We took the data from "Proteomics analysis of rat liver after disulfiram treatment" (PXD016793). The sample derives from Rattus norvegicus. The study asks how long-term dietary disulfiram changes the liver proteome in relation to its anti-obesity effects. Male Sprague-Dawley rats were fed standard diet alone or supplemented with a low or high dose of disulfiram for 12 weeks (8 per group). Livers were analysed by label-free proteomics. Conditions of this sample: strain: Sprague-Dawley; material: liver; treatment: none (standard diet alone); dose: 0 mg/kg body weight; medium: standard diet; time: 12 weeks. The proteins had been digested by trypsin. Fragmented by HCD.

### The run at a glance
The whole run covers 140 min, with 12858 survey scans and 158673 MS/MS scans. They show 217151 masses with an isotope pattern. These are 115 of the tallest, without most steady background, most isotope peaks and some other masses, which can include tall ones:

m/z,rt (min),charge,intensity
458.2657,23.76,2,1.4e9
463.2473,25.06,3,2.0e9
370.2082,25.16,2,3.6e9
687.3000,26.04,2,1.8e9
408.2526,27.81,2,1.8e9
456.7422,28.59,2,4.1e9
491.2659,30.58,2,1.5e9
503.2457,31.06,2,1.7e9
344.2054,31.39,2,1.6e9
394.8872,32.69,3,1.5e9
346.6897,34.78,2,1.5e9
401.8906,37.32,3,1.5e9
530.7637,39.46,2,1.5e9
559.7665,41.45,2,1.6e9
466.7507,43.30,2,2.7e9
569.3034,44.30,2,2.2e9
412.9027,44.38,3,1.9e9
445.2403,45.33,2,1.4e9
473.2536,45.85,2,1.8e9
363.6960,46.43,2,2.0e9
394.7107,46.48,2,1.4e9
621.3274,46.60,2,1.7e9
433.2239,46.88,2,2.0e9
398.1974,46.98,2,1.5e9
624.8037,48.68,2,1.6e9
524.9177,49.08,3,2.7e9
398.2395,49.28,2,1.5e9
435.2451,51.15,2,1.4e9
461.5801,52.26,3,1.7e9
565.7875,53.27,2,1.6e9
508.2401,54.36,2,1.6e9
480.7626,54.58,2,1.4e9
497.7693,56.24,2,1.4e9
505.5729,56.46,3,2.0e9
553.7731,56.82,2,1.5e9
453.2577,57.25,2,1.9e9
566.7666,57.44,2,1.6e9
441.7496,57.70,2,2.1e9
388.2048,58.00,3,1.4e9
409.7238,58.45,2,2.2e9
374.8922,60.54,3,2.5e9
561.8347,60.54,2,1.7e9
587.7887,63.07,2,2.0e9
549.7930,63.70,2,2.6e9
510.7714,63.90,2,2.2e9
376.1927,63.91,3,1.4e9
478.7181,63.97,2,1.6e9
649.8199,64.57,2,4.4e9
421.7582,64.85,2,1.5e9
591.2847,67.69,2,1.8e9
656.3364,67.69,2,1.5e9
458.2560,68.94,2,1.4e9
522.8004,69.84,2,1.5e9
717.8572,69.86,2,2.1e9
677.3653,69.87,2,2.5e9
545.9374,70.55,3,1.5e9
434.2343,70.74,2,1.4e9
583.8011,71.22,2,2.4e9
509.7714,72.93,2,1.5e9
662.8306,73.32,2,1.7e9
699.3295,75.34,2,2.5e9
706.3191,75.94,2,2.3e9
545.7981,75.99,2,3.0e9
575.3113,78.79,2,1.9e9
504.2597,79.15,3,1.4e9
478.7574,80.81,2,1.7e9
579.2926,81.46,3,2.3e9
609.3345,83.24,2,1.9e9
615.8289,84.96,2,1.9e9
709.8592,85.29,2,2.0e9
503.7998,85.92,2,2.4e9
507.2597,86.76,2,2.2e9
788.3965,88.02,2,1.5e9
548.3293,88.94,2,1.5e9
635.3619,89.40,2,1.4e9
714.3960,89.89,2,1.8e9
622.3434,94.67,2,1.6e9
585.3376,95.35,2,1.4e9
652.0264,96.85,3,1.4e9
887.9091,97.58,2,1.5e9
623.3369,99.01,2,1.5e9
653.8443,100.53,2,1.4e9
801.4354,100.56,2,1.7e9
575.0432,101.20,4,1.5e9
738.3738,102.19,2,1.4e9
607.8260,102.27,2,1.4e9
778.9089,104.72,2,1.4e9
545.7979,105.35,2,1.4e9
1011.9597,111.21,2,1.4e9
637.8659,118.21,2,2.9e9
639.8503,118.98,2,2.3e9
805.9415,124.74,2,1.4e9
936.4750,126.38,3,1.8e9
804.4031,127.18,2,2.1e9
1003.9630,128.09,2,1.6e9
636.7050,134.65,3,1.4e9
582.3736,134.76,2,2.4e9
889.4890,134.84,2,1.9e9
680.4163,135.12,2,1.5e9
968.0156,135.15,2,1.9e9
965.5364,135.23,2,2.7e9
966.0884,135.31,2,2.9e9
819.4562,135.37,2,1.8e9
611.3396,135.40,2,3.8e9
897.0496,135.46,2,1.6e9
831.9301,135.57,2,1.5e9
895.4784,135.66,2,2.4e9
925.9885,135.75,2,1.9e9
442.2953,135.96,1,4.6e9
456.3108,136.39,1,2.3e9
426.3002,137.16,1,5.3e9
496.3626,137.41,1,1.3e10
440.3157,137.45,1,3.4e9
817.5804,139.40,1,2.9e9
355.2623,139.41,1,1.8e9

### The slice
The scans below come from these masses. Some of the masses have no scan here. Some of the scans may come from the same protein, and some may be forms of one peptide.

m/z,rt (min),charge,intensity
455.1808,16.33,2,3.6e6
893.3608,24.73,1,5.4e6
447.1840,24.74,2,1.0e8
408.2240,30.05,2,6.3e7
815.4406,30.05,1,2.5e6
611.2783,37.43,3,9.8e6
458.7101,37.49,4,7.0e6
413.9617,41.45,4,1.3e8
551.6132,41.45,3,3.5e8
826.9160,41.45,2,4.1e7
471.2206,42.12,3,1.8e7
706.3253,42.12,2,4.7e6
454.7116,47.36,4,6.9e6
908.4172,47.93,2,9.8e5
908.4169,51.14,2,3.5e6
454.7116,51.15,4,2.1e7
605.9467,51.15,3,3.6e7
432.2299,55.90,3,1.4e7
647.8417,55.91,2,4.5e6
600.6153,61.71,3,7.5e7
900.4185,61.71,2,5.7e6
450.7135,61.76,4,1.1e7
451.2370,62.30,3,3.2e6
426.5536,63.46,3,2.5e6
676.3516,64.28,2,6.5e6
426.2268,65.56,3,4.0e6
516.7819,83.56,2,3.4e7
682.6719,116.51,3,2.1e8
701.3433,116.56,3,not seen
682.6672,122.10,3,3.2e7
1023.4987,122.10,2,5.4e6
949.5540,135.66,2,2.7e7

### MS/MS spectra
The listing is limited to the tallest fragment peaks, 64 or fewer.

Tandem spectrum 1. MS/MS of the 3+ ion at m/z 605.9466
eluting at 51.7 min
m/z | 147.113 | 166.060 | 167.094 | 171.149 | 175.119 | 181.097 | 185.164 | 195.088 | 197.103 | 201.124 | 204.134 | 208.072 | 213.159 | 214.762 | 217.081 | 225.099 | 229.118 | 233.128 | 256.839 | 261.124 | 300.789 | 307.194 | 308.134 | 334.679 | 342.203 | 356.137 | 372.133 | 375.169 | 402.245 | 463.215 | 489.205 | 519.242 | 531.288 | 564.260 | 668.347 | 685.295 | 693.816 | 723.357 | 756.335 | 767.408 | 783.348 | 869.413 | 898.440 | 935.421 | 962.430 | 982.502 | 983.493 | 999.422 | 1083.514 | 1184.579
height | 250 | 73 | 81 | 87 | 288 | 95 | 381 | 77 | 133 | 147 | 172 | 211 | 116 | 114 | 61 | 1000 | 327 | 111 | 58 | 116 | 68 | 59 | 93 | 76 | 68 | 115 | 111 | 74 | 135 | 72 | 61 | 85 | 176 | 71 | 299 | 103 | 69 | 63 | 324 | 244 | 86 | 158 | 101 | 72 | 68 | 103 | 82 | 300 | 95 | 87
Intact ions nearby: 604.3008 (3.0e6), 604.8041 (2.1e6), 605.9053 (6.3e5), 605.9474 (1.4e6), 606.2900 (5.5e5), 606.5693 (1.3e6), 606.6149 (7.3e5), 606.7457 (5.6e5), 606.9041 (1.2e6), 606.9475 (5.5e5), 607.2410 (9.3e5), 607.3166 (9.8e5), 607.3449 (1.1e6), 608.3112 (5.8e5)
Proposed peptide: SHM[Oxidation]PYTNAMVHEVQR
Posterior probability: 0.90
Could also be: SHMPYTNAM[Oxidation]VHEVQR (0.05)
From: Cytochrome P450 2C13, male-specific (Cyp2c13, P20814)
Fragment assignments for the leading candidate:
mz,ion
225.099,b2
668.347,y5
175.119,y1
767.408,y6
531.288,y4
402.245,y3
197.103,a2
372.133,b3
308.134,b3-CH4SO
1184.579,y10
334.679,y5²⁺

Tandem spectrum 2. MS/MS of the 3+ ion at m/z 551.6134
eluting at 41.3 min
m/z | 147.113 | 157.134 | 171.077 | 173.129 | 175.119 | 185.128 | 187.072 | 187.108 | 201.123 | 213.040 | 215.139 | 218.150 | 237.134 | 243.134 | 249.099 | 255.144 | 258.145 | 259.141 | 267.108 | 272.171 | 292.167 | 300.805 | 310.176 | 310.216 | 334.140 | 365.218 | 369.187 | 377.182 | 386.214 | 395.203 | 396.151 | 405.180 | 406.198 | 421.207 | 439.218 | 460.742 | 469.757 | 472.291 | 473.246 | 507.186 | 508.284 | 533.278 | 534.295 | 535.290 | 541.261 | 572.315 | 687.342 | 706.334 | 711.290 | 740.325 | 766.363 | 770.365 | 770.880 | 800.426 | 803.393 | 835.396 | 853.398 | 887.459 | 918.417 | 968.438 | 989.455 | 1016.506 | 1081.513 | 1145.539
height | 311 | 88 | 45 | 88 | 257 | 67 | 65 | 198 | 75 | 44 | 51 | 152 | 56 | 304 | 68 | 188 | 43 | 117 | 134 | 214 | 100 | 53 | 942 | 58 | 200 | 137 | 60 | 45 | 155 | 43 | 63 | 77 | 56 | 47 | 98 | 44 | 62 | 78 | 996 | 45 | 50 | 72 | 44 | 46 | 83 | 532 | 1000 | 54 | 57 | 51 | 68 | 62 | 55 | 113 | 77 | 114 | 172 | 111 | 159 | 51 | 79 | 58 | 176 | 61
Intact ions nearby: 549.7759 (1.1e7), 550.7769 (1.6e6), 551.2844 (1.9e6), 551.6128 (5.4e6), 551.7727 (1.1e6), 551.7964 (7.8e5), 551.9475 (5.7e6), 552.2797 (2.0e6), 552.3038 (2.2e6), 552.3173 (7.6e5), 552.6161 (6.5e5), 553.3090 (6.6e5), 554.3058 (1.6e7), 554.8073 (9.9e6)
Proposed peptide: IKEHEESLDVSNPR
Posterior probability: 0.99
Could also be: -
From: Cytochrome P450 2C13, male-specific (Cyp2c13, P20814) (or a close relative)
Fragment assignments:
mz,ion
687.342,y6
473.246,y4
572.315,y5
175.119,y1
272.171,y2
187.108,internal-VS
255.144,y2-NH3
1081.513,b9
853.398,b7
386.214,y3
267.108,internal-EH
835.396,b7-H2O
800.426,y7
887.459,y8
173.129,internal-SL-CO
541.261,b9²⁺
201.123,internal-SL
766.363,b6
249.099,internal-EH-H2O
396.151,internal-EHE
770.365,y13²⁺
1145.539,y10
369.187,y3-NH3
1016.506,y9
508.284,b4
258.145,internal-KE
395.203,internal-KEH

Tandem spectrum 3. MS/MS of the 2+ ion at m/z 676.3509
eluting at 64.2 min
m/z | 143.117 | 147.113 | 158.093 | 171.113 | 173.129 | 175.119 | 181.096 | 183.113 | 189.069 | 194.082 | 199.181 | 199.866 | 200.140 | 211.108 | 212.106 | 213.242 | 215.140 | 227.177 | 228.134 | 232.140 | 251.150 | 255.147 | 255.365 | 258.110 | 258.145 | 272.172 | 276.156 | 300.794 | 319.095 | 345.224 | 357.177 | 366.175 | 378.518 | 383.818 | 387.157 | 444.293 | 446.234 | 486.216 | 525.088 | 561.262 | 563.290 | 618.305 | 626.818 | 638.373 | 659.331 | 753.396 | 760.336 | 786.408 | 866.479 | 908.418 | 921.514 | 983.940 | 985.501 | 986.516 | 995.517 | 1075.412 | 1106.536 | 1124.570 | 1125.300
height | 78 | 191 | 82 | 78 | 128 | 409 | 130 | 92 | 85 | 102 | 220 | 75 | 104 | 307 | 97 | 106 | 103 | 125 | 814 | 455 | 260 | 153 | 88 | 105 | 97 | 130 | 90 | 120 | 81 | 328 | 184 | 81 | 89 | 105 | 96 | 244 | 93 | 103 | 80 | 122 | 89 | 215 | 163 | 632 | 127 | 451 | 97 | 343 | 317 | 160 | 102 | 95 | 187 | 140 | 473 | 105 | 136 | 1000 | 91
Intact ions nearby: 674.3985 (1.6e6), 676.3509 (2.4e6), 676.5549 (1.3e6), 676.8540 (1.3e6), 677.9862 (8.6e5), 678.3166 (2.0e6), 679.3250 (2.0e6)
Proposed peptide: VQEEIDH[Carbamidomethyl]VIGR
Posterior probability: 0.75
Could also be: -
From: Cytochrome P450 2C13, male-specific (Cyp2c13, P20814) (or a close relative), if the peptide is right
Fragment assignments:
mz,ion
1124.570,y9
228.134,b2
638.373,y5
995.517,y8
232.140,y2
753.396,y6
175.119,y1
345.224,y3
866.479,y7
211.108,b2-NH3
444.293,y4
618.305,y10-NH3²⁺
357.177,b3
626.818,y10²⁺
908.418,b7
258.110,internal-QE
200.140,a2
486.216,b4
158.093,y1-NH3
143.117,internal-IG-CO
171.113,internal-IG

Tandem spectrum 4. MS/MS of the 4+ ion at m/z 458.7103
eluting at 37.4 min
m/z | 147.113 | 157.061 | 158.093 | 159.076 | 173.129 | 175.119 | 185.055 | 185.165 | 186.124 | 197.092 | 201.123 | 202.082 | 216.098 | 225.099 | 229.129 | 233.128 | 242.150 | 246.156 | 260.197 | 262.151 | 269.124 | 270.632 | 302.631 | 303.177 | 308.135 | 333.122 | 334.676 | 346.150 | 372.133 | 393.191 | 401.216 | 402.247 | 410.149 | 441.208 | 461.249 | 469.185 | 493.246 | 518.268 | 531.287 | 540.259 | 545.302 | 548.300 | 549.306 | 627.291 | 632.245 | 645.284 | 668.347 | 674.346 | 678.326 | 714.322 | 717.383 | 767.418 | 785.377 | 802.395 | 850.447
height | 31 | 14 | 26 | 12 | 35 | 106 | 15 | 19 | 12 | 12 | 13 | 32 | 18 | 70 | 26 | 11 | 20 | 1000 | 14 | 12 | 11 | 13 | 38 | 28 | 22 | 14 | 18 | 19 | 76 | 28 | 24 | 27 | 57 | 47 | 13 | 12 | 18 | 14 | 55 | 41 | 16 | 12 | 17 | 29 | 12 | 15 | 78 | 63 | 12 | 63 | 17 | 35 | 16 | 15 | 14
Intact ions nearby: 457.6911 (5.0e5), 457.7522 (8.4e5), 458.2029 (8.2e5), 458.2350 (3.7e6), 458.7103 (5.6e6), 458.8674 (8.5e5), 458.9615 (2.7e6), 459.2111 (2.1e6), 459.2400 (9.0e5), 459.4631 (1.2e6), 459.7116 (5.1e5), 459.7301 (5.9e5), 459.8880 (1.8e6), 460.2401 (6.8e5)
Compared with scan 1, this peptide measures about 15.99 Da heavier. Recurring here: that scan's b2, b3, y1, y3, y4, y5, y5²⁺ and y6.
Proposed peptide: SHM[Oxidation]PYTNAM[Oxidation]VHEVQR
Posterior probability: 0.99
Could also be: -
From: Cytochrome P450 2C13, male-specific (Cyp2c13, P20814)
Fragment assignments:
mz,ion
175.119,y1
668.347,y5
372.133,b3
225.099,b2
531.287,y4
767.418,y6
303.177,y2
402.247,y3
158.093,y1-NH3
308.135,b3-CH4SO
493.246,y8²⁺
334.676,y5²⁺
850.447,y7-CH4SO
333.122,internal-NAM[Oxidation]
461.249,y8-CH4SO²⁺
469.185,b4
632.245,b5

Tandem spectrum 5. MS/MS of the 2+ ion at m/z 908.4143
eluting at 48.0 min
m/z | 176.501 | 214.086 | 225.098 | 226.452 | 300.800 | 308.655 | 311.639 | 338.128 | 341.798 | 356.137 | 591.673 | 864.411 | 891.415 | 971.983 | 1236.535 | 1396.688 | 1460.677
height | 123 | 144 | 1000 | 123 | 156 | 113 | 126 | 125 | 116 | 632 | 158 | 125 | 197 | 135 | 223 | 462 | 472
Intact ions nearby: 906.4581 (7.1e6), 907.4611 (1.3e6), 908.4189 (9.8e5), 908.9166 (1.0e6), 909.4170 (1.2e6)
Proposed peptide: SHMPYTNAM[Oxidation]VHEVQR
Posterior probability: 0.60
Could also be: -
From: Cytochrome P450 2C13, male-specific (Cyp2c13, P20814), if the peptide is right
Fragment assignments:
mz,ion
225.098,b2
356.137,b3
1460.677,y12
1396.688,y12-CH4SO
338.128,b3-H2O

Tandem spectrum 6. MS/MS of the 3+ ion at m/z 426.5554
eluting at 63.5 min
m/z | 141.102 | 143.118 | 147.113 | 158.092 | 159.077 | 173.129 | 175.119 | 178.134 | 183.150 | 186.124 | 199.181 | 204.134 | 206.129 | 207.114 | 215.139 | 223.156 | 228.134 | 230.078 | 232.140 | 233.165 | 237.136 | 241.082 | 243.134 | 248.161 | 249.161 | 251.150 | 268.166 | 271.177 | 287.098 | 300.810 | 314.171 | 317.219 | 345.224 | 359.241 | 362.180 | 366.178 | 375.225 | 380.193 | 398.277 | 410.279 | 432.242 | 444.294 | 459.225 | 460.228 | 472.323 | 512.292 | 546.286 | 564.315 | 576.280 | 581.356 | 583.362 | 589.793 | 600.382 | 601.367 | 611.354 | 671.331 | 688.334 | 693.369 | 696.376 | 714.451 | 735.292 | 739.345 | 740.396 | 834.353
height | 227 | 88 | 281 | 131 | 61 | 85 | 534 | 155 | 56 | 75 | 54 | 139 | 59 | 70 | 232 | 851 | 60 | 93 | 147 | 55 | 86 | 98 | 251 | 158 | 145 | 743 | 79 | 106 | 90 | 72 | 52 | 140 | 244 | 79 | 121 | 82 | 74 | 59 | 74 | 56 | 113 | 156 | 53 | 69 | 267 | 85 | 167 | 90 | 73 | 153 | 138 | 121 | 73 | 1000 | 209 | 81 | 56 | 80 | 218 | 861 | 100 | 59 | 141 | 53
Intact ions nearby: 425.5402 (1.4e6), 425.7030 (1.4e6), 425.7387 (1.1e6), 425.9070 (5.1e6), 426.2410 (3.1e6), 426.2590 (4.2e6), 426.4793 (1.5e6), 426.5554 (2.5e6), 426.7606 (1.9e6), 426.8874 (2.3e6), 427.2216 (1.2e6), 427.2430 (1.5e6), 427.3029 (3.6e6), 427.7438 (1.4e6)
Proposed peptide: VQ[Ammonia-loss]EEIDHVIGR
Posterior probability: 0.40
Could also be: -
From: Cytochrome P450 2C13, male-specific (Cyp2c13, P20814) (or a close relative), if the peptide is right
Fragment assignments:
mz,ion
175.119,y1
345.224,y3
696.376,y6
444.294,y4
581.356,y5
232.140,y2
158.092,y1-NH3
589.793,y10²⁺
834.353,b7

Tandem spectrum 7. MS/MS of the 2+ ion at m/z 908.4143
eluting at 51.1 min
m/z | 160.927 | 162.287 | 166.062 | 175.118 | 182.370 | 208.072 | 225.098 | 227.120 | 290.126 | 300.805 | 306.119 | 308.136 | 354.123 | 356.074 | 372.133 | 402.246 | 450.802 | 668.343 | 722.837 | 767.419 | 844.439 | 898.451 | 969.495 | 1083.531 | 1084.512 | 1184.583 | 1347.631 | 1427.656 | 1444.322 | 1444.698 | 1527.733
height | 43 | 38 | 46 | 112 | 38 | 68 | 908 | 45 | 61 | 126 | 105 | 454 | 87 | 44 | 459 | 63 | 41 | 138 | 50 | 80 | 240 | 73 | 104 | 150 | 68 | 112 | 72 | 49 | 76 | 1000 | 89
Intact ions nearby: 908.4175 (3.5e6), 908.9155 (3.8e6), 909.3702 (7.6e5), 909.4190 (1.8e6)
Same neutral mass as scan 1, at another charge. The peaks in common include that scan's b2, b3, y1, y3, y5, y6 and y10.
Proposed peptide: SHM[Oxidation]PYTNAMVHEVQR
Posterior probability: 0.99
Could also be: -
From: Cytochrome P450 2C13, male-specific (Cyp2c13, P20814)
Fragment assignments:
mz,ion
1444.698,y12
225.098,b2
372.133,b3
308.136,b3-CH4SO
1083.531,y9
668.343,y5
1184.583,y10
175.118,y1
969.495,y8
1527.733,y13-CH4SO
354.123,b3-H2O
767.419,y6
898.451,y7
1347.631,y11
402.246,y3
1427.656,y12-NH3

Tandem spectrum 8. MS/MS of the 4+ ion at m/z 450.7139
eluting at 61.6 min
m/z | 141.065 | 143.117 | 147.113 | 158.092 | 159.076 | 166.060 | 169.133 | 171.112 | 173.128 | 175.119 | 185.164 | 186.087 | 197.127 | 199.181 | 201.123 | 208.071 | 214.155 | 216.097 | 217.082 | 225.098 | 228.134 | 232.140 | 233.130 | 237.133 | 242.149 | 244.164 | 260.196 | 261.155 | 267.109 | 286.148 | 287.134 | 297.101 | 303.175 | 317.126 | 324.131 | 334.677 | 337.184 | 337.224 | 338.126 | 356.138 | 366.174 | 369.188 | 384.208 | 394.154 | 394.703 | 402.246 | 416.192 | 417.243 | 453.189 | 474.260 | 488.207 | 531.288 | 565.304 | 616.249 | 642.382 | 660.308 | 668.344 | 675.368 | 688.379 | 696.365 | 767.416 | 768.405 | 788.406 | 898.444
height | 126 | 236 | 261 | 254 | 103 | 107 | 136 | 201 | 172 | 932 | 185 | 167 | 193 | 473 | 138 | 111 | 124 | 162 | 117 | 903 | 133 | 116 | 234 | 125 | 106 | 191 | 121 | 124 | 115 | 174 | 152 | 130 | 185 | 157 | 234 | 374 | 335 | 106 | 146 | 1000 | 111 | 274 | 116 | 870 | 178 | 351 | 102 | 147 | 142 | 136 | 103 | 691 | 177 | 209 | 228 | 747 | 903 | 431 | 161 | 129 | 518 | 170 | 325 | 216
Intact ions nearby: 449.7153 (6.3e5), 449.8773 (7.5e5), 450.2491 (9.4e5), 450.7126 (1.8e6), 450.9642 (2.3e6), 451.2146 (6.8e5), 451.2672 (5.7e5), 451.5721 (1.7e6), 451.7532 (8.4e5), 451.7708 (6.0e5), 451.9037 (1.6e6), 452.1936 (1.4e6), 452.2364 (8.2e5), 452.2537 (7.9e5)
Compared with scan 7, this peptide measures about 15.99 Da lighter. Recurring here: scan 7's b2, y1, y3, y5, y6 and y7. Shifted by that mass: scan 7's b3 to 356.138.
Proposed peptide: SHMPYTNAMVHEVQR
Posterior probability: 0.99
Could also be: -
From: Cytochrome P450 2C13, male-specific (Cyp2c13, P20814)
Fragment assignments:
mz,ion
356.138,b3
175.119,y1
225.098,b2
668.344,y5
531.288,y4
767.416,y6
334.677,y5²⁺
402.246,y3
158.092,y1-NH3
898.444,y7
616.249,b5
303.175,y2
286.148,y2-NH3
186.087,internal-NA
216.097,internal-TN
317.126,internal-NAM
287.134,internal-TNA
338.126,b3-H2O
453.189,b4
228.134,internal-VQ
237.133,internal-VH
384.208,y6²⁺
267.109,internal-HE
366.174,internal-VHE
416.192,internal-NAMV

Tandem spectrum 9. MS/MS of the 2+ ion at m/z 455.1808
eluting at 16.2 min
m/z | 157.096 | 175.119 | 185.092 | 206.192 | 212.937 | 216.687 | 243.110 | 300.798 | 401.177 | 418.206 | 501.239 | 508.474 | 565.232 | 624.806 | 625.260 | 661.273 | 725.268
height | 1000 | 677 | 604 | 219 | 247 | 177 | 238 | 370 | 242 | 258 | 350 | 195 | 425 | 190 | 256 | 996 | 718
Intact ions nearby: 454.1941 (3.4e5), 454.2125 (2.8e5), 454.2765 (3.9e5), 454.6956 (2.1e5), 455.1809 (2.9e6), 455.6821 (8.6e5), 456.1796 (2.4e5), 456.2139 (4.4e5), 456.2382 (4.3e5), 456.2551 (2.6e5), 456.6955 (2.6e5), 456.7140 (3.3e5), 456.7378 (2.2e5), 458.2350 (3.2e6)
Proposed peptide: SPC[Carbamidomethyl]M[Oxidation]QDR
Posterior probability: 0.99
Could also be: -
From: Cytochrome P450 2C13, male-specific (Cyp2c13, P20814) (or a close relative)
Fragment assignments:
mz,ion
157.096,a2
661.273,y5-CH4SO
725.268,y5
175.119,y1
185.092,b2
565.232,y4
501.239,y4-CH4SO
418.206,y3
401.177,y3-NH3

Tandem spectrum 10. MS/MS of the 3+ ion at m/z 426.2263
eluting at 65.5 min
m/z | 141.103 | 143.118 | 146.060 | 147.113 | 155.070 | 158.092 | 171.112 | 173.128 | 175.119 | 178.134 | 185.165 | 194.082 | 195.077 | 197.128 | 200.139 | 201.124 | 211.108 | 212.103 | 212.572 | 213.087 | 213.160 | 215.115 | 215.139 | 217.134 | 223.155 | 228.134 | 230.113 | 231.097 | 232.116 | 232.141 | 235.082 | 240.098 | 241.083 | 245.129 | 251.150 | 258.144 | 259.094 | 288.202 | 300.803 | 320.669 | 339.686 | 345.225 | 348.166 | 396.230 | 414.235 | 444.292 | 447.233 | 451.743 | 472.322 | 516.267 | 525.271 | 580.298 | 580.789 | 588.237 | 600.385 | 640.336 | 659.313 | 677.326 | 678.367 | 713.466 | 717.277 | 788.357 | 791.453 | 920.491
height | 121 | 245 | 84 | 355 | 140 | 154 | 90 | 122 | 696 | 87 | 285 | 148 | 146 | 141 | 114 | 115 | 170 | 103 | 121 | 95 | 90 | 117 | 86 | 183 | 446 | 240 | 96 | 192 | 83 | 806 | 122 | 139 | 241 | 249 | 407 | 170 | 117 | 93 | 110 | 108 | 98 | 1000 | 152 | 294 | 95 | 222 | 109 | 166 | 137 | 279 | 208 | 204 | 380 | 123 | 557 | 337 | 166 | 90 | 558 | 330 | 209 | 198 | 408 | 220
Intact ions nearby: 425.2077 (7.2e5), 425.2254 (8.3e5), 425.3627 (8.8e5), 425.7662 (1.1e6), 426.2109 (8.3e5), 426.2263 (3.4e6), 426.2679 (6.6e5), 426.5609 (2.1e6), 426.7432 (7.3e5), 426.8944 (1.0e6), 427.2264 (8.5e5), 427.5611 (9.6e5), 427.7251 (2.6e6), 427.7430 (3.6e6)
Proposed peptide: VQEEID[Dehydrated]HVIGR
Posterior probability: 0.90
Could also be: -
From: Cytochrome P450 2C13, male-specific (Cyp2c13, P20814) (or a close relative)
Fragment assignments:
mz,ion
345.225,y3
232.141,y2
175.119,y1
678.367,y6
791.453,y7
580.789,y10-NH3²⁺
396.230,y7²⁺
185.165,internal-VI-CO
516.267,y9-H2O²⁺
143.118,internal-IG-CO
241.083,internal-EE-H2O
228.134,b2
444.292,y4
920.491,y8
525.271,y9²⁺
580.298,y10-H2O²⁺
231.097,internal-EE-CO
211.108,b2-NH3
451.743,y8-H2O²⁺
158.092,y1-NH3
348.166,internal-ID[Dehydrated]H
235.082,internal-D[Dehydrated]H
215.115,y2-NH3
259.094,internal-EE
200.139,a2
447.233,internal-ID[Dehydrated]HV
339.686,y6²⁺
213.160,internal-VI
171.112,internal-IG

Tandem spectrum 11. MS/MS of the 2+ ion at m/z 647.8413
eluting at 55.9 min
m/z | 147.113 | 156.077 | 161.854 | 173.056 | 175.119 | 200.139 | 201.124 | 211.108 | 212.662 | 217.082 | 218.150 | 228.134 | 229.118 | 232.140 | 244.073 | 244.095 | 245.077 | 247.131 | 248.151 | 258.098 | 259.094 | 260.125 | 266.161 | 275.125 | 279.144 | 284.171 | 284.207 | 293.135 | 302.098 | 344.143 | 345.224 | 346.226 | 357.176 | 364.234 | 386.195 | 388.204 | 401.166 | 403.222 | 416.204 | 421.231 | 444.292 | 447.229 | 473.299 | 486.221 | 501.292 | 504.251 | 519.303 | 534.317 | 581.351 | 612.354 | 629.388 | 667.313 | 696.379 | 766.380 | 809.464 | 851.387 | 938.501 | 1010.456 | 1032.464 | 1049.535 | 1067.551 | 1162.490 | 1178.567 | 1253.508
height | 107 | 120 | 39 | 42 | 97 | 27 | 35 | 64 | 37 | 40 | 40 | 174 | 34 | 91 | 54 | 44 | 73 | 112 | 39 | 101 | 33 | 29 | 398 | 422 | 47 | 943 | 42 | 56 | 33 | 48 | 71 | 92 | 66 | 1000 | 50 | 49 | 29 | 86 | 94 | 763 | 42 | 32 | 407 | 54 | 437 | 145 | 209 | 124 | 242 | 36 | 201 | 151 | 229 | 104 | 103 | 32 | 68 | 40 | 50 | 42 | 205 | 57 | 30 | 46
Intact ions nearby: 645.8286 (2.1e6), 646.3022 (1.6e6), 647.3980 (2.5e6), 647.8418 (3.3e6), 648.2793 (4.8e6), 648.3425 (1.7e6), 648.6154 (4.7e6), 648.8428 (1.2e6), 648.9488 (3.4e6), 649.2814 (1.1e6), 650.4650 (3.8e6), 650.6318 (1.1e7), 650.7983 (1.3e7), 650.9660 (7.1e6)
Against scan 10, this peptide measures about 18.01 Da heavier. The peaks in common include scan 10's b2, y1, y2, y3 and y4. Moved by the same mass: that scan's y6 to 696.379, y7 to 809.464, y8 to 938.501.
Proposed peptide: VQEEIDHVIGR
Posterior probability: 0.99
Could also be: -
From: Cytochrome P450 2C13, male-specific (Cyp2c13, P20814) (or a close relative)
Fragment assignments:
mz,ion
581.351,y5
696.379,y6
1067.551,y9
228.134,b2
809.464,y7
175.119,y1
232.140,y2
345.224,y3
938.501,y8
357.176,b3
211.108,b2-NH3
486.221,b4
444.292,y4
1049.535,y9-H2O
851.387,b7
1178.567,y10-NH3
200.139,a2

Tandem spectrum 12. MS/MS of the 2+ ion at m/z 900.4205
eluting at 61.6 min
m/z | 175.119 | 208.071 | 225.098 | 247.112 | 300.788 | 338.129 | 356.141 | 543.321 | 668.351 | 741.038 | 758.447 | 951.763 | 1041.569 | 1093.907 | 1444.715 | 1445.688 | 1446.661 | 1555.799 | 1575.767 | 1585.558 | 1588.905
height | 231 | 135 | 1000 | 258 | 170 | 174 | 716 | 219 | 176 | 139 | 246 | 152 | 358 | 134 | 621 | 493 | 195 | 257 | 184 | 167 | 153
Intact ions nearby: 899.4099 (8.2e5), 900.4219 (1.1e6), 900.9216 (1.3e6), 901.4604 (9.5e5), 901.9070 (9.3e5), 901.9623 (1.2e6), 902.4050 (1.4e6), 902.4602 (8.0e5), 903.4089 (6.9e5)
The same neutral mass as scan 8, at another charge and at about the same time. Recurring here: that scan's b2, b3, y1 and y5.
Proposed peptide: SHMPYTNAMVHEVQR
Posterior probability: 0.90
Could also be: -
From: Cytochrome P450 2C13, male-specific (Cyp2c13, P20814)
Fragment assignments:
mz,ion
225.098,b2
356.141,b3
1444.715,y12
175.119,y1
1575.767,y13
668.351,y5
338.129,b3-H2O

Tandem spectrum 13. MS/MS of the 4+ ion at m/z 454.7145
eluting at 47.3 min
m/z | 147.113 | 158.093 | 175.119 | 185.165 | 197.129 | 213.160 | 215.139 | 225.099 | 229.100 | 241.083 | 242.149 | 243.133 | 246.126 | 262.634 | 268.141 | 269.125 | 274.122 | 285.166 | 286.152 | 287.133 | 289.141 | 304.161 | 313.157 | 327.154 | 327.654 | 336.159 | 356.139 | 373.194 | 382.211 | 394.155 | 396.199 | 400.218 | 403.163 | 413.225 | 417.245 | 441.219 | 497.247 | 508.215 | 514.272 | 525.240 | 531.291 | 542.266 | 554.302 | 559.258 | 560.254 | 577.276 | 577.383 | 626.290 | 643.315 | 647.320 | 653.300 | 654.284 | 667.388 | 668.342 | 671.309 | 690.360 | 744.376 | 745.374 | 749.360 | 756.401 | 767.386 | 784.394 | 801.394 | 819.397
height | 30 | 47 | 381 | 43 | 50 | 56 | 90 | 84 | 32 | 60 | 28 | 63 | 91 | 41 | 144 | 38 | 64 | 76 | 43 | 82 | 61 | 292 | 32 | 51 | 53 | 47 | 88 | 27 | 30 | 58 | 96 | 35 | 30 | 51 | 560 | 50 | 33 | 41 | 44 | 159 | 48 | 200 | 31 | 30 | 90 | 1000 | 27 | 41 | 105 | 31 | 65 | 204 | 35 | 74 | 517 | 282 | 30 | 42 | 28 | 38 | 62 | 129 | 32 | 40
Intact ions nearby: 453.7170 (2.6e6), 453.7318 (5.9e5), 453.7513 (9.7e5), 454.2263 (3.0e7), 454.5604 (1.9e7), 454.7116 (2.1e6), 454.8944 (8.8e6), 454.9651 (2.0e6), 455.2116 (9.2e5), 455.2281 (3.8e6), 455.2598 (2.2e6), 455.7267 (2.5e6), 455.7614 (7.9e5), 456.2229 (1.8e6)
The same neutral mass as scan 1, at another charge, but 4 min earlier. A modification may sit on another residue here, which would move the fragments between the two sites. Recurring here: that scan's b2, y1, y4 and y5.
Proposed peptide: SHMPYTNAM[Oxidation]VHEVQR
Posterior probability: 0.75
Could also be: SHM[Oxidation]PYTNAMVHEVQR (0.15)
From: Cytochrome P450 2C13, male-specific (Cyp2c13, P20814)
Fragment assignments for the leading candidate:
mz,ion
175.119,y1
356.139,b3
225.099,b2
668.342,y5
531.291,y4
158.093,y1-NH3
514.272,y4-NH3
286.152,y2-NH3
Likely co-fragmented peptide: QRQEELC[Carbamidomethyl]LER, charge 3, m/z 454.23; its peaks: b2 285.166, y2 304.161, b3 413.225, y3 417.245, b4 542.266, y4 577.276, b5 671.309, y5 690.360, b6 784.394, y6 819.397

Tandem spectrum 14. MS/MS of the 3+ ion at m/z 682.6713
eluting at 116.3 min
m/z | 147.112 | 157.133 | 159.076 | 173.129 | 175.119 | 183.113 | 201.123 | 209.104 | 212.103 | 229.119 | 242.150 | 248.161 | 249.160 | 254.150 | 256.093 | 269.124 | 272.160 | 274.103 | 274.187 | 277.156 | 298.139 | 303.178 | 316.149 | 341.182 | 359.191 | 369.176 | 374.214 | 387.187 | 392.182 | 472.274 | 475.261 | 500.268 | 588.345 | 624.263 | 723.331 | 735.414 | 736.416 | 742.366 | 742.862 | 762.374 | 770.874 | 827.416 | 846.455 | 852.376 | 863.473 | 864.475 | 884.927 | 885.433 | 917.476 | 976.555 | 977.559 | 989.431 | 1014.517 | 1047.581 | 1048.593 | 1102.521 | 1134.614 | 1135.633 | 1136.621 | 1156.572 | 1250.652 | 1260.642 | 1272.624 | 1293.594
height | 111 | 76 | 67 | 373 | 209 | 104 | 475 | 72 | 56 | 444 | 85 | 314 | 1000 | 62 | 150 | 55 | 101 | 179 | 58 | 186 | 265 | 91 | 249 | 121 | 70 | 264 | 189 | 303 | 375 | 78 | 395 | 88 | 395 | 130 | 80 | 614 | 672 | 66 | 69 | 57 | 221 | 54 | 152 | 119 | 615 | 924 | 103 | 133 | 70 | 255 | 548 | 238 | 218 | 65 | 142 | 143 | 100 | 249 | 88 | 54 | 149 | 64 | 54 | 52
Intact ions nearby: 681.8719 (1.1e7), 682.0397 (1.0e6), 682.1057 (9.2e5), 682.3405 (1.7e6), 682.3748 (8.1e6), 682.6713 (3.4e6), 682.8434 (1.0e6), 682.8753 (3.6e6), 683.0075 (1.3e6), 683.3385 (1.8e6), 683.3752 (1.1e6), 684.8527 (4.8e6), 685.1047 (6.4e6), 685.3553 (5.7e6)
Proposed peptide: YIDIGPNGLLHEVTC[Carbamidomethyl]DTK isolated at M+1
Posterior probability: 0.99
Could also be: -
From: Cytochrome P450 2C13, male-specific (Cyp2c13, P20814)
Fragment assignments:
mz,ion
249.160,a2
392.182,b3
248.161,y2
989.431,y8
770.874,y14²⁺
277.156,b2
1102.521,y9
885.433,y16²⁺ iso1
624.263,y5
852.376,y7
147.112,y1
884.927,y16²⁺
723.331,y6
742.862,y13²⁺ iso1
742.366,y13²⁺
269.124,internal-GPN
1272.624,y11
827.416,y15²⁺

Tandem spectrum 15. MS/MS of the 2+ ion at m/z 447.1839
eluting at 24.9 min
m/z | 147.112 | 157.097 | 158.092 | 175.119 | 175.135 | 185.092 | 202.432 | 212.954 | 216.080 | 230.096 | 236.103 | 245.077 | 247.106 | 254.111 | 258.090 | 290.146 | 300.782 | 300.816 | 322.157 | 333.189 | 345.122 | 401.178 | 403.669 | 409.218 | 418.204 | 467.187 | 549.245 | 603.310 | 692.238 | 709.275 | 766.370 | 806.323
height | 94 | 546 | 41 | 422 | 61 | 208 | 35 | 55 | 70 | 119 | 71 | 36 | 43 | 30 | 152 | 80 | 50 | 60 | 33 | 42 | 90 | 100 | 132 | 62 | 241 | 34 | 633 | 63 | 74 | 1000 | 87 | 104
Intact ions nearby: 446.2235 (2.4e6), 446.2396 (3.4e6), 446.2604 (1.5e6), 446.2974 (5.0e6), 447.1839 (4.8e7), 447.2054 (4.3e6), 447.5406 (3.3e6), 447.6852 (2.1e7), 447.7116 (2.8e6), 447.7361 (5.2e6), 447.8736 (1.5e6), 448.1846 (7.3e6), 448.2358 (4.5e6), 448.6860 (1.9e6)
Relative to scan 9, this peptide measures about 15.99 Da lighter. Recurring here: that scan's b2, y1 and y3. Moved by the same mass: that scan's y4 to 549.245, y5 to 709.275.
Proposed peptide: SPC[Carbamidomethyl]MQDR
Posterior probability: 0.99
Could also be: -
From: Cytochrome P450 2C13, male-specific (Cyp2c13, P20814) (or a close relative)
Fragment assignments:
mz,ion
709.275,y5
549.245,y4
157.097,a2
175.119,y1
418.204,y3
185.092,b2
258.090,internal-PC[Carbamidomethyl]
403.669,y6²⁺
230.096,internal-PC[Carbamidomethyl]-CO
806.323,y6
401.178,y3-NH3
345.122,b3
290.146,y2
158.092,y1-NH3

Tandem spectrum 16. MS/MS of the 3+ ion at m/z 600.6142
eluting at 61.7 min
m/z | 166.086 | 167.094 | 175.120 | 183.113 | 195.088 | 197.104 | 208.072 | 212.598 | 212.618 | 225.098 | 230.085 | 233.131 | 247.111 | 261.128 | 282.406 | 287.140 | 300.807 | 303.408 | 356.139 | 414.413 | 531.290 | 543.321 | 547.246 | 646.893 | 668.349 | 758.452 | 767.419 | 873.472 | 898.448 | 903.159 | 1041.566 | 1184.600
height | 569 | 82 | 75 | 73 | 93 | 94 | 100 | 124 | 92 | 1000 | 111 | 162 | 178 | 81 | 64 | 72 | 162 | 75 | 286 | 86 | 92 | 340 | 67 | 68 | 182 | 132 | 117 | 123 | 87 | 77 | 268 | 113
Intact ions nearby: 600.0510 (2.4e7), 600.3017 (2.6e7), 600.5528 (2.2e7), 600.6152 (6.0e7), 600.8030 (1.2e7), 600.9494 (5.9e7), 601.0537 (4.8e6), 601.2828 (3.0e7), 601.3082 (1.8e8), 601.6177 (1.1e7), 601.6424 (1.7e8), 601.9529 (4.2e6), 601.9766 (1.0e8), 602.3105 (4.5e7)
Same neutral mass as scan 12, at another charge and at about the same time. Recurring here: that scan's b2, b3, y1 and y5.
Proposed peptide: SHMPYTNAMVHEVQR
Posterior probability: 0.99
Could also be: -
From: Cytochrome P450 2C13, male-specific (Cyp2c13, P20814)
Fragment assignments:
mz,ion
225.098,b2
356.139,b3
668.349,y5
767.419,y6
1184.600,y10
197.104,a2
531.290,y4
898.448,y7
175.120,y1

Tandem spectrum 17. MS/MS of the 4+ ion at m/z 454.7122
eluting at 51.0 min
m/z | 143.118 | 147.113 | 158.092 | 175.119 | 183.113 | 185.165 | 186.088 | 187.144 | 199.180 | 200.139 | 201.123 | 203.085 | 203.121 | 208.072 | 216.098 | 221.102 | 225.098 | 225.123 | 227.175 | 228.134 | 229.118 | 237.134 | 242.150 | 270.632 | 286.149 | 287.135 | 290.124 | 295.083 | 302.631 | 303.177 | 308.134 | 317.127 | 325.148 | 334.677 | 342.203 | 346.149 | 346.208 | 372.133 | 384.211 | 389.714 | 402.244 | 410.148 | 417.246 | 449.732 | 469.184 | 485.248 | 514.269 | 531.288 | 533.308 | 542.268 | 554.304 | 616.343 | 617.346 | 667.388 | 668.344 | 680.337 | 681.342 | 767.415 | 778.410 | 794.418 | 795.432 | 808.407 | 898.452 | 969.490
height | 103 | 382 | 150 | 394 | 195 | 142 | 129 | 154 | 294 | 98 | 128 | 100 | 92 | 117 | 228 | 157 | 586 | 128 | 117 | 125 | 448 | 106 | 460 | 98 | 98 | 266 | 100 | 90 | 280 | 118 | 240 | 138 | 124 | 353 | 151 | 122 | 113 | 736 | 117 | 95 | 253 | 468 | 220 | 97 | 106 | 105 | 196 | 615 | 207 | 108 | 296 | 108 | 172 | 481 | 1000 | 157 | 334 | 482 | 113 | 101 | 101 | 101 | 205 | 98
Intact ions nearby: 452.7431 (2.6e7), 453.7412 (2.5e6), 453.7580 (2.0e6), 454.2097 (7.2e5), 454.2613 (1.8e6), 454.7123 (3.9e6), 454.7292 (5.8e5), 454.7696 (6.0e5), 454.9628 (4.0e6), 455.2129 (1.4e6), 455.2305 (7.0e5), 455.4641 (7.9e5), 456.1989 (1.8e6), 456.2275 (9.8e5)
The same neutral mass as scan 1, in a different charge state. Recurring here: that scan's b2, b3, y1, y3, y4, y5, y5²⁺ and y6.
Proposed peptide: SHM[Oxidation]PYTNAMVHEVQR
Posterior probability: 0.99
Could also be: -
From: Cytochrome P450 2C13, male-specific (Cyp2c13, P20814)
Fragment assignments:
mz,ion
668.344,y5
372.133,b3
531.288,y4
225.098,b2
767.415,y6
229.118,internal-EV
175.119,y1
334.677,y5²⁺
287.135,internal-TNA
402.244,y3
308.134,b3-CH4SO
216.098,internal-TN
898.452,y7
158.092,y1-NH3
317.127,internal-NAM
186.088,internal-NA
201.123,internal-EV-CO
228.134,internal-VQ
303.177,y2
384.211,y6²⁺
542.268,y9²⁺
237.134,internal-VH
469.184,b4
485.248,y8²⁺
203.085,internal-AM
969.490,y8
286.149,y2-NH3
200.139,internal-VQ-CO
449.732,y7²⁺

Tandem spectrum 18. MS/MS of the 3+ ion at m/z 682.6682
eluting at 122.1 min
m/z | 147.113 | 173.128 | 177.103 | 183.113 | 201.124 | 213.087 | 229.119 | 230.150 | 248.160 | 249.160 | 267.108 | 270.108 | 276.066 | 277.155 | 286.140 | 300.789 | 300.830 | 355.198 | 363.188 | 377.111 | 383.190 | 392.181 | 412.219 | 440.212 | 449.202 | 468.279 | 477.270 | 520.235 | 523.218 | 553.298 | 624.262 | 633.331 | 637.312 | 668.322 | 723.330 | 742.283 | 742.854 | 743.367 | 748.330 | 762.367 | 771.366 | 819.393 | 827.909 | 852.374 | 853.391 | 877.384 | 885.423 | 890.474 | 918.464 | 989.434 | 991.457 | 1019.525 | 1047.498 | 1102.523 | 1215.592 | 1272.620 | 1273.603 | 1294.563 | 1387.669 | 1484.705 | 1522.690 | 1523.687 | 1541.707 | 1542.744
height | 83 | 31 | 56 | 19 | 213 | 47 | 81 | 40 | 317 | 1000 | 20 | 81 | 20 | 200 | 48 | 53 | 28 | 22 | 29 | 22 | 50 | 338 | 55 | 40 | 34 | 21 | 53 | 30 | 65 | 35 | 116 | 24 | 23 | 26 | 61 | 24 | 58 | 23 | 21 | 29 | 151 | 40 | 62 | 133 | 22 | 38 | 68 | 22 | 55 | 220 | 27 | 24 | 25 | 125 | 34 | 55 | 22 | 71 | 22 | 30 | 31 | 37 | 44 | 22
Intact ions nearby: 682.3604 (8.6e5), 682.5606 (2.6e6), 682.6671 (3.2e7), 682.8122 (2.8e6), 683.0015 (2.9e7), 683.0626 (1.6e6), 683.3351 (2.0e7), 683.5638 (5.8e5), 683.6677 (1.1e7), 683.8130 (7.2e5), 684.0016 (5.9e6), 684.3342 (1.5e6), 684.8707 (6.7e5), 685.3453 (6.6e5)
Proposed peptide: YIDIGPN[Deamidated]GLLHEVTC[Carbamidomethyl]DTK
Posterior probability: 0.95
Could also be: -
From: Cytochrome P450 2C13, male-specific (Cyp2c13, P20814)
Fragment assignments:
mz,ion
249.160,a2
392.181,b3
248.160,y2
989.434,y8
201.124,internal-VT
277.155,b2
771.366,y14²⁺
852.374,y7
1102.523,y9
624.262,y5
147.113,y1
229.119,internal-ID
270.108,internal-GPN[Deamidated]
885.423,y16²⁺
523.218,y4
827.909,y15²⁺
723.330,y6
742.854,y13²⁺
1272.620,y11
383.190,internal-DIGP
286.140,internal-DIG
213.087,internal-PN[Deamidated]
1541.707,y14
230.150,y2-H2O
819.393,y15-NH3²⁺
1215.592,y10
173.128,internal-VT-CO
1484.705,y13
363.188,y3
762.367,y14-H2O²⁺
633.331,internal-PN[Deamidated]GLLH
377.111,internal-TC[Carbamidomethyl]D
276.066,internal-C[Carbamidomethyl]D
267.108,internal-HE
183.113,internal-VT-H2O

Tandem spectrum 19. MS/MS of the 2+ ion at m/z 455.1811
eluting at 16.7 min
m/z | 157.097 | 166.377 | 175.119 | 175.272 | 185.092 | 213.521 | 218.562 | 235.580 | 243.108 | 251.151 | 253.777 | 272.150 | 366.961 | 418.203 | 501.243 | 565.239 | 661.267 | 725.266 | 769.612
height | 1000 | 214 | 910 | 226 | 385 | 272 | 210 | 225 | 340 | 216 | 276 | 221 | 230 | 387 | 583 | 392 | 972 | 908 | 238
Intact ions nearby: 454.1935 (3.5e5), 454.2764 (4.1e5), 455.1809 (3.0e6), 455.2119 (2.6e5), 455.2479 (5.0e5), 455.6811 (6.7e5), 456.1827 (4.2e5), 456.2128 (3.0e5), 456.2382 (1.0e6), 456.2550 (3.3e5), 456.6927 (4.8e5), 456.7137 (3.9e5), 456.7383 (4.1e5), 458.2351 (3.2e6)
Same precursor as scan 9. Recurring here: that scan's b2, y1, y3, y4 and y5.
Proposed peptide: SPC[Carbamidomethyl]M[Oxidation]QDR
Posterior probability: 0.99
Could also be: -
From: Cytochrome P450 2C13, male-specific (Cyp2c13, P20814) (or a close relative)
Fragment assignments:
mz,ion
157.097,a2
661.267,y5-CH4SO
175.119,y1
725.266,y5
501.243,y4-CH4SO
565.239,y4
418.203,y3
185.092,b2

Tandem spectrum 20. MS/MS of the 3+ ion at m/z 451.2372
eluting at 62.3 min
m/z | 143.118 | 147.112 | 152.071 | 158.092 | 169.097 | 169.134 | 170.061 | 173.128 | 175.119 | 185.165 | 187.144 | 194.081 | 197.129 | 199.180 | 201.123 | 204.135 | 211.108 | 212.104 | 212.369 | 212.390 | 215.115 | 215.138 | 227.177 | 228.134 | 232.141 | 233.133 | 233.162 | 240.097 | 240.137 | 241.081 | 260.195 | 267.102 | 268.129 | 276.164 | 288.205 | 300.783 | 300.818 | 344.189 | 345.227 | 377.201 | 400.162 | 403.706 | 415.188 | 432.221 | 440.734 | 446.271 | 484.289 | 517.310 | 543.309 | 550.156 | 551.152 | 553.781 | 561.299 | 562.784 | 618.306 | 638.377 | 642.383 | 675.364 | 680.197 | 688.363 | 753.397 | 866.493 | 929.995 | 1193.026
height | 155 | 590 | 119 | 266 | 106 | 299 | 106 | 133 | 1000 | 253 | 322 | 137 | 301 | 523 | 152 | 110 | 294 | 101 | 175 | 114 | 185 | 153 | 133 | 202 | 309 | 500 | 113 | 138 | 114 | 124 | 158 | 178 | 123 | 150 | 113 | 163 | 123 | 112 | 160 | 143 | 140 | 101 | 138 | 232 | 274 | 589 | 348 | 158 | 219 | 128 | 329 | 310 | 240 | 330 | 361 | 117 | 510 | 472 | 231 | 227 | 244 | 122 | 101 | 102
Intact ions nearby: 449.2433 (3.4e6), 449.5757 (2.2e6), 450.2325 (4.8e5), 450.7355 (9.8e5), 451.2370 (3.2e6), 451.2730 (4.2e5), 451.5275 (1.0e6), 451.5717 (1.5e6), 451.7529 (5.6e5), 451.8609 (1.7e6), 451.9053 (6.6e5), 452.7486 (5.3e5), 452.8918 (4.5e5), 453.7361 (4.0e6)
Relative to scan 11, this peptide measures about 57.02 Da heavier. Recurring here: that scan's b2, y1, y2 and y3. Moved by the same mass: that scan's y5 to 638.377, y6 to 753.397, y7 to 866.493.
Proposed peptide: VQEEIDH[Carbamidomethyl]VIGR
Posterior probability: 0.70
Could also be: -
From: Cytochrome P450 2C13, male-specific (Cyp2c13, P20814) (or a close relative), if the peptide is right
Fragment assignments:
mz,ion
175.119,y1
618.306,y10-NH3²⁺
562.784,y9²⁺
553.781,y9-H2O²⁺
232.141,y2
211.108,b2-NH3
158.092,y1-NH3
753.397,y6
228.134,b2
215.115,y2-NH3
345.227,y3
377.201,y6²⁺
866.493,y7
638.377,y5

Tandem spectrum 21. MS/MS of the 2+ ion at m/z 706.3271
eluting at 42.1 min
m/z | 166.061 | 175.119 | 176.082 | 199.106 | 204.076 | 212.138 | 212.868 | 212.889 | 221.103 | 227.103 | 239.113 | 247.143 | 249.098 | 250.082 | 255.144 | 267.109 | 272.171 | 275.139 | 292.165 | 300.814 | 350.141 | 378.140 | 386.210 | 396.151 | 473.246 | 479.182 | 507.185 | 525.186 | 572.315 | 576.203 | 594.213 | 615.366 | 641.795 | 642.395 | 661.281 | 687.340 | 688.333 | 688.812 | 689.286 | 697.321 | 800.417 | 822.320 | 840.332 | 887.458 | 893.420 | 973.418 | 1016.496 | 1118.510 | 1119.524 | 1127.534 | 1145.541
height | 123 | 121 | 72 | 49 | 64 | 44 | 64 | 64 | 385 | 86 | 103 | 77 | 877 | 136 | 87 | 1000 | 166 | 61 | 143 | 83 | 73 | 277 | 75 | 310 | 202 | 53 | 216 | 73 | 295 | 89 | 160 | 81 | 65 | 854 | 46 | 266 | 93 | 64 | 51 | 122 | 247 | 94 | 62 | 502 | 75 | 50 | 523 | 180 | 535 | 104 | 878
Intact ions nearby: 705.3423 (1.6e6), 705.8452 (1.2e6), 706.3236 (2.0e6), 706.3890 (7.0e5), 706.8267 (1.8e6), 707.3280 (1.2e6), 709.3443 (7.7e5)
Against scan 2, the neutral mass is about 241.18 Da lighter. The peaks in common include scan 2's y3, y4, y5, y6, y7, y8, y9 and y10. Moved by the same mass: scan 2's b4 to 267.109 (b2 here), b6 to 525.186 (b4 here), b9 to 840.332 (b7 here).
Proposed peptide: EHEESLDVSNPR
Posterior probability: 0.99
Could also be: -
From: Cytochrome P450 2C13, male-specific (Cyp2c13, P20814) (or a close relative)
Fragment assignments:
mz,ion
267.109,b2
1145.541,y10
249.098,b2-H2O
1016.496,y9
887.458,y8
396.151,b3
572.315,y5
378.140,b3-H2O
687.340,y6
800.417,y7
507.185,b4-H2O
473.246,y4
272.171,y2
594.213,b5-H2O
697.321,precursor-H2O²⁺
175.119,y1
1127.534,y10-H2O
239.113,a2
822.320,b7-H2O
255.144,y2-NH3
386.210,y3
525.186,b4
641.795,y11²⁺
840.332,b7

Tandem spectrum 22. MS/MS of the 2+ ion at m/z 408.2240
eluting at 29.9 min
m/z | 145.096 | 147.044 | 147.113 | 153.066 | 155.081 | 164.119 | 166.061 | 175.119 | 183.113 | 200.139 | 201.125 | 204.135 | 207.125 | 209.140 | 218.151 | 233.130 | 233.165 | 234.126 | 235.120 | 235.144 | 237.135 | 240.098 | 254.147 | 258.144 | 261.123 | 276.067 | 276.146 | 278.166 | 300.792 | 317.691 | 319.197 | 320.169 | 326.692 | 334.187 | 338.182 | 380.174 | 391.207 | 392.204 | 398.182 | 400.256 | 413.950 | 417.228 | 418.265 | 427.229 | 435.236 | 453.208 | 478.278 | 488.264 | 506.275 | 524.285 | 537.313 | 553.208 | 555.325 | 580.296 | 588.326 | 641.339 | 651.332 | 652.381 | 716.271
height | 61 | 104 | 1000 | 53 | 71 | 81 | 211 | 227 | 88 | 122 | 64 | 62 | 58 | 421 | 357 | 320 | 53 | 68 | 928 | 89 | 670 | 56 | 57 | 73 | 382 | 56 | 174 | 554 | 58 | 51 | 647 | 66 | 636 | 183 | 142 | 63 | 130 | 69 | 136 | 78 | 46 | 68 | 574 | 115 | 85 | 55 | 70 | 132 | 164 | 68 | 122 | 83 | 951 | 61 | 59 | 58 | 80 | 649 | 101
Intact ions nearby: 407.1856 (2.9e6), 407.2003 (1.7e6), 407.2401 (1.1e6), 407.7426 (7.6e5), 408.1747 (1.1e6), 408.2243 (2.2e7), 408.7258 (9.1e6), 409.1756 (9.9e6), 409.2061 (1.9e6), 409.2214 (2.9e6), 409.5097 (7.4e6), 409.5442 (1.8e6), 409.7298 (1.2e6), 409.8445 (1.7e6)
Proposed peptide: YPHVTAK
Posterior probability: 0.99
Could also be: -
From: Cytochrome P450 2C13, male-specific (Cyp2c13, P20814) (or a close relative)
Fragment assignments:
mz,ion
147.113,y1
555.325,y5
235.120,internal-PH
237.135,internal-HV
652.381,y6
319.197,y3
326.692,y6²⁺
418.265,y4
278.166,y5²⁺
209.140,internal-HV-CO
261.123,b2
218.151,y2
233.130,a2
334.187,internal-PHV
506.275,internal-PHVTA
338.182,internal-HVT
398.182,b3
537.313,y5-H2O
200.139,y2-H2O
435.236,internal-PHVT
400.256,y4-H2O
320.169,internal-HVT-H2O
201.125,y2-NH3
380.174,b3-H2O
207.125,internal-PH-CO

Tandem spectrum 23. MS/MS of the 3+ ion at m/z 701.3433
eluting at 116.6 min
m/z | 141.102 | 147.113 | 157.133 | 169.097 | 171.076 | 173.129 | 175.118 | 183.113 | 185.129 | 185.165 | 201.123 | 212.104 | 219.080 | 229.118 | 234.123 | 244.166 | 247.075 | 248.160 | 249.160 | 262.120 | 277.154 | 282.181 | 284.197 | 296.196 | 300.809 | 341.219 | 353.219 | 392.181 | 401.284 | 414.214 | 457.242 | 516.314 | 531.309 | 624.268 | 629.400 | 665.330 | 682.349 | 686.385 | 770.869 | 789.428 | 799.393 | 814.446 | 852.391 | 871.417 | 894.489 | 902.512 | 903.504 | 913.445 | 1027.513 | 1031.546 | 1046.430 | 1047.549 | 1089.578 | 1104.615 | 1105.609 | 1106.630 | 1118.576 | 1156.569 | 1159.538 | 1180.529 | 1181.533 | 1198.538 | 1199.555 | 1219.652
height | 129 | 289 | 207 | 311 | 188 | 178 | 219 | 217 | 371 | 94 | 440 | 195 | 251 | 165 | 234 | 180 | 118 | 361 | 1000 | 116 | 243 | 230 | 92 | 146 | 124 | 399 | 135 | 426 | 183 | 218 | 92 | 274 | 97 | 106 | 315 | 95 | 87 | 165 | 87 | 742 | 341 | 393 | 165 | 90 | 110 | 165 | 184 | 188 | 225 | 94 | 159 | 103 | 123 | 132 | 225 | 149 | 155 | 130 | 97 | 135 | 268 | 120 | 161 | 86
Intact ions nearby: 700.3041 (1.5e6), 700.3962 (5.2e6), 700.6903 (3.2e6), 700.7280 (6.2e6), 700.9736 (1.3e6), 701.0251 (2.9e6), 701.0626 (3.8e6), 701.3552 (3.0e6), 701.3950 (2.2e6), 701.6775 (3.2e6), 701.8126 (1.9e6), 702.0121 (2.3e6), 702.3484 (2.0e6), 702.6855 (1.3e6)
Relative to scan 18, this peptide measures about 56.03 Da heavier. Recurring here: that scan's b2, b3, y1, y2, y5 and y7. Moved by the same mass, divided by the ion's charge: scan 18's y13²⁺ to 770.869, y14²⁺ to 799.393, y16²⁺ to 913.445.
Proposed peptide: YIDIGPNGLLH[Carbamidomethyl]EVTC[Carbamidomethyl]DTK
Posterior probability: 0.70
Could also be: -
From: Cytochrome P450 2C13, male-specific (Cyp2c13, P20814), if the peptide is right
Fragment assignments:
mz,ion
249.160,a2
392.181,b3
248.160,y2
799.393,y14²⁺
147.113,y1
277.154,b2
913.445,y16²⁺
852.391,y7
624.268,y5
1159.538,y9
665.330,y11²⁺
284.197,internal-GLL
770.869,y13²⁺

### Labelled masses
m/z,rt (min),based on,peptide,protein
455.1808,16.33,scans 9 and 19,SPC[Carbamidomethyl]M[Oxidation]QDR,Cyp2c13 (or a close relative)
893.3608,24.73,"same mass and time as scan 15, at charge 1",SPC[Carbamidomethyl]MQDR,Cyp2c13 (or a close relative)
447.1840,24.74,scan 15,SPC[Carbamidomethyl]MQDR,Cyp2c13 (or a close relative)
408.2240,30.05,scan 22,YPHVTAK,Cyp2c13 (or a close relative)
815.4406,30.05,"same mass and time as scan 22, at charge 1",YPHVTAK,Cyp2c13 (or a close relative)
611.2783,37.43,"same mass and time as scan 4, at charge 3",SHM[Oxidation]PYTNAM[Oxidation]VHEVQR,Cyp2c13
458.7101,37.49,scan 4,SHM[Oxidation]PYTNAM[Oxidation]VHEVQR,Cyp2c13
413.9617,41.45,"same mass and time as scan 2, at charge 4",IKEHEESLDVSNPR,Cyp2c13 (or a close relative)
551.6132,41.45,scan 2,IKEHEESLDVSNPR,Cyp2c13 (or a close relative)
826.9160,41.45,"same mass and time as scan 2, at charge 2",IKEHEESLDVSNPR,Cyp2c13 (or a close relative)
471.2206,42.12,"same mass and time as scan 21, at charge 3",EHEESLDVSNPR,Cyp2c13 (or a close relative)
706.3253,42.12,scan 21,EHEESLDVSNPR,Cyp2c13 (or a close relative)
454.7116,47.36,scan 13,SHMPYTNAM[Oxidation]VHEVQR (site uncertain),Cyp2c13
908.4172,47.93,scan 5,SHMPYTNAM[Oxidation]VHEVQR (uncertain),"Cyp2c13, if the peptide is right"
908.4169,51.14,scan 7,SHM[Oxidation]PYTNAMVHEVQR,Cyp2c13
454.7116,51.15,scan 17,SHM[Oxidation]PYTNAMVHEVQR,Cyp2c13
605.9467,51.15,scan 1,SHM[Oxidation]PYTNAMVHEVQR (site uncertain),Cyp2c13
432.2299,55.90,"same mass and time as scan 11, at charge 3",VQEEIDHVIGR,Cyp2c13 (or a close relative)
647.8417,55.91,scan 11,VQEEIDHVIGR,Cyp2c13 (or a close relative)
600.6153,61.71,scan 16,SHMPYTNAMVHEVQR,Cyp2c13
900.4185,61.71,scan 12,SHMPYTNAMVHEVQR,Cyp2c13
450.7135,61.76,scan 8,SHMPYTNAMVHEVQR,Cyp2c13
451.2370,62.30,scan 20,VQEEIDH[Carbamidomethyl]VIGR (uncertain),"Cyp2c13 (or a close relative), if the peptide is right"
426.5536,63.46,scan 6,VQ[Ammonia-loss]EEIDHVIGR (only a guess),"Cyp2c13 (or a close relative), if the peptide is right"
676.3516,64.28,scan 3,VQEEIDH[Carbamidomethyl]VIGR (uncertain),"Cyp2c13 (or a close relative), if the peptide is right"
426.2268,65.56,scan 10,VQEEID[Dehydrated]HVIGR,Cyp2c13 (or a close relative)
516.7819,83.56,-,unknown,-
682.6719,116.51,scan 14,YIDIGPNGLLHEVTC[Carbamidomethyl]DTK isolated at M+1,Cyp2c13
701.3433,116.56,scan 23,YIDIGPNGLLH[Carbamidomethyl]EVTC[Carbamidomethyl]DTK (uncertain),"Cyp2c13, if the peptide is right"
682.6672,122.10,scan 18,YIDIGPN[Deamidated]GLLHEVTC[Carbamidomethyl]DTK,Cyp2c13
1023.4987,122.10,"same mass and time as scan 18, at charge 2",YIDIGPN[Deamidated]GLLHEVTC[Carbamidomethyl]DTK,Cyp2c13
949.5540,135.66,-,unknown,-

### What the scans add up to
- Scans 1, 2, 4, 7, 8, 9, 10, 11, 12, 13, 14, 15, 16, 17, 18, 19, 21 and 22: 7 peptides of Cytochrome P450 2C13, male-specific (Cyp2c13, P20814). These scans cover residues 248-261, 316-333 and 336-375 of its 490 residues. 5 of the peptides could also come from a close relative. Scans 3, 5, 6, 20 and 23 may belong here too.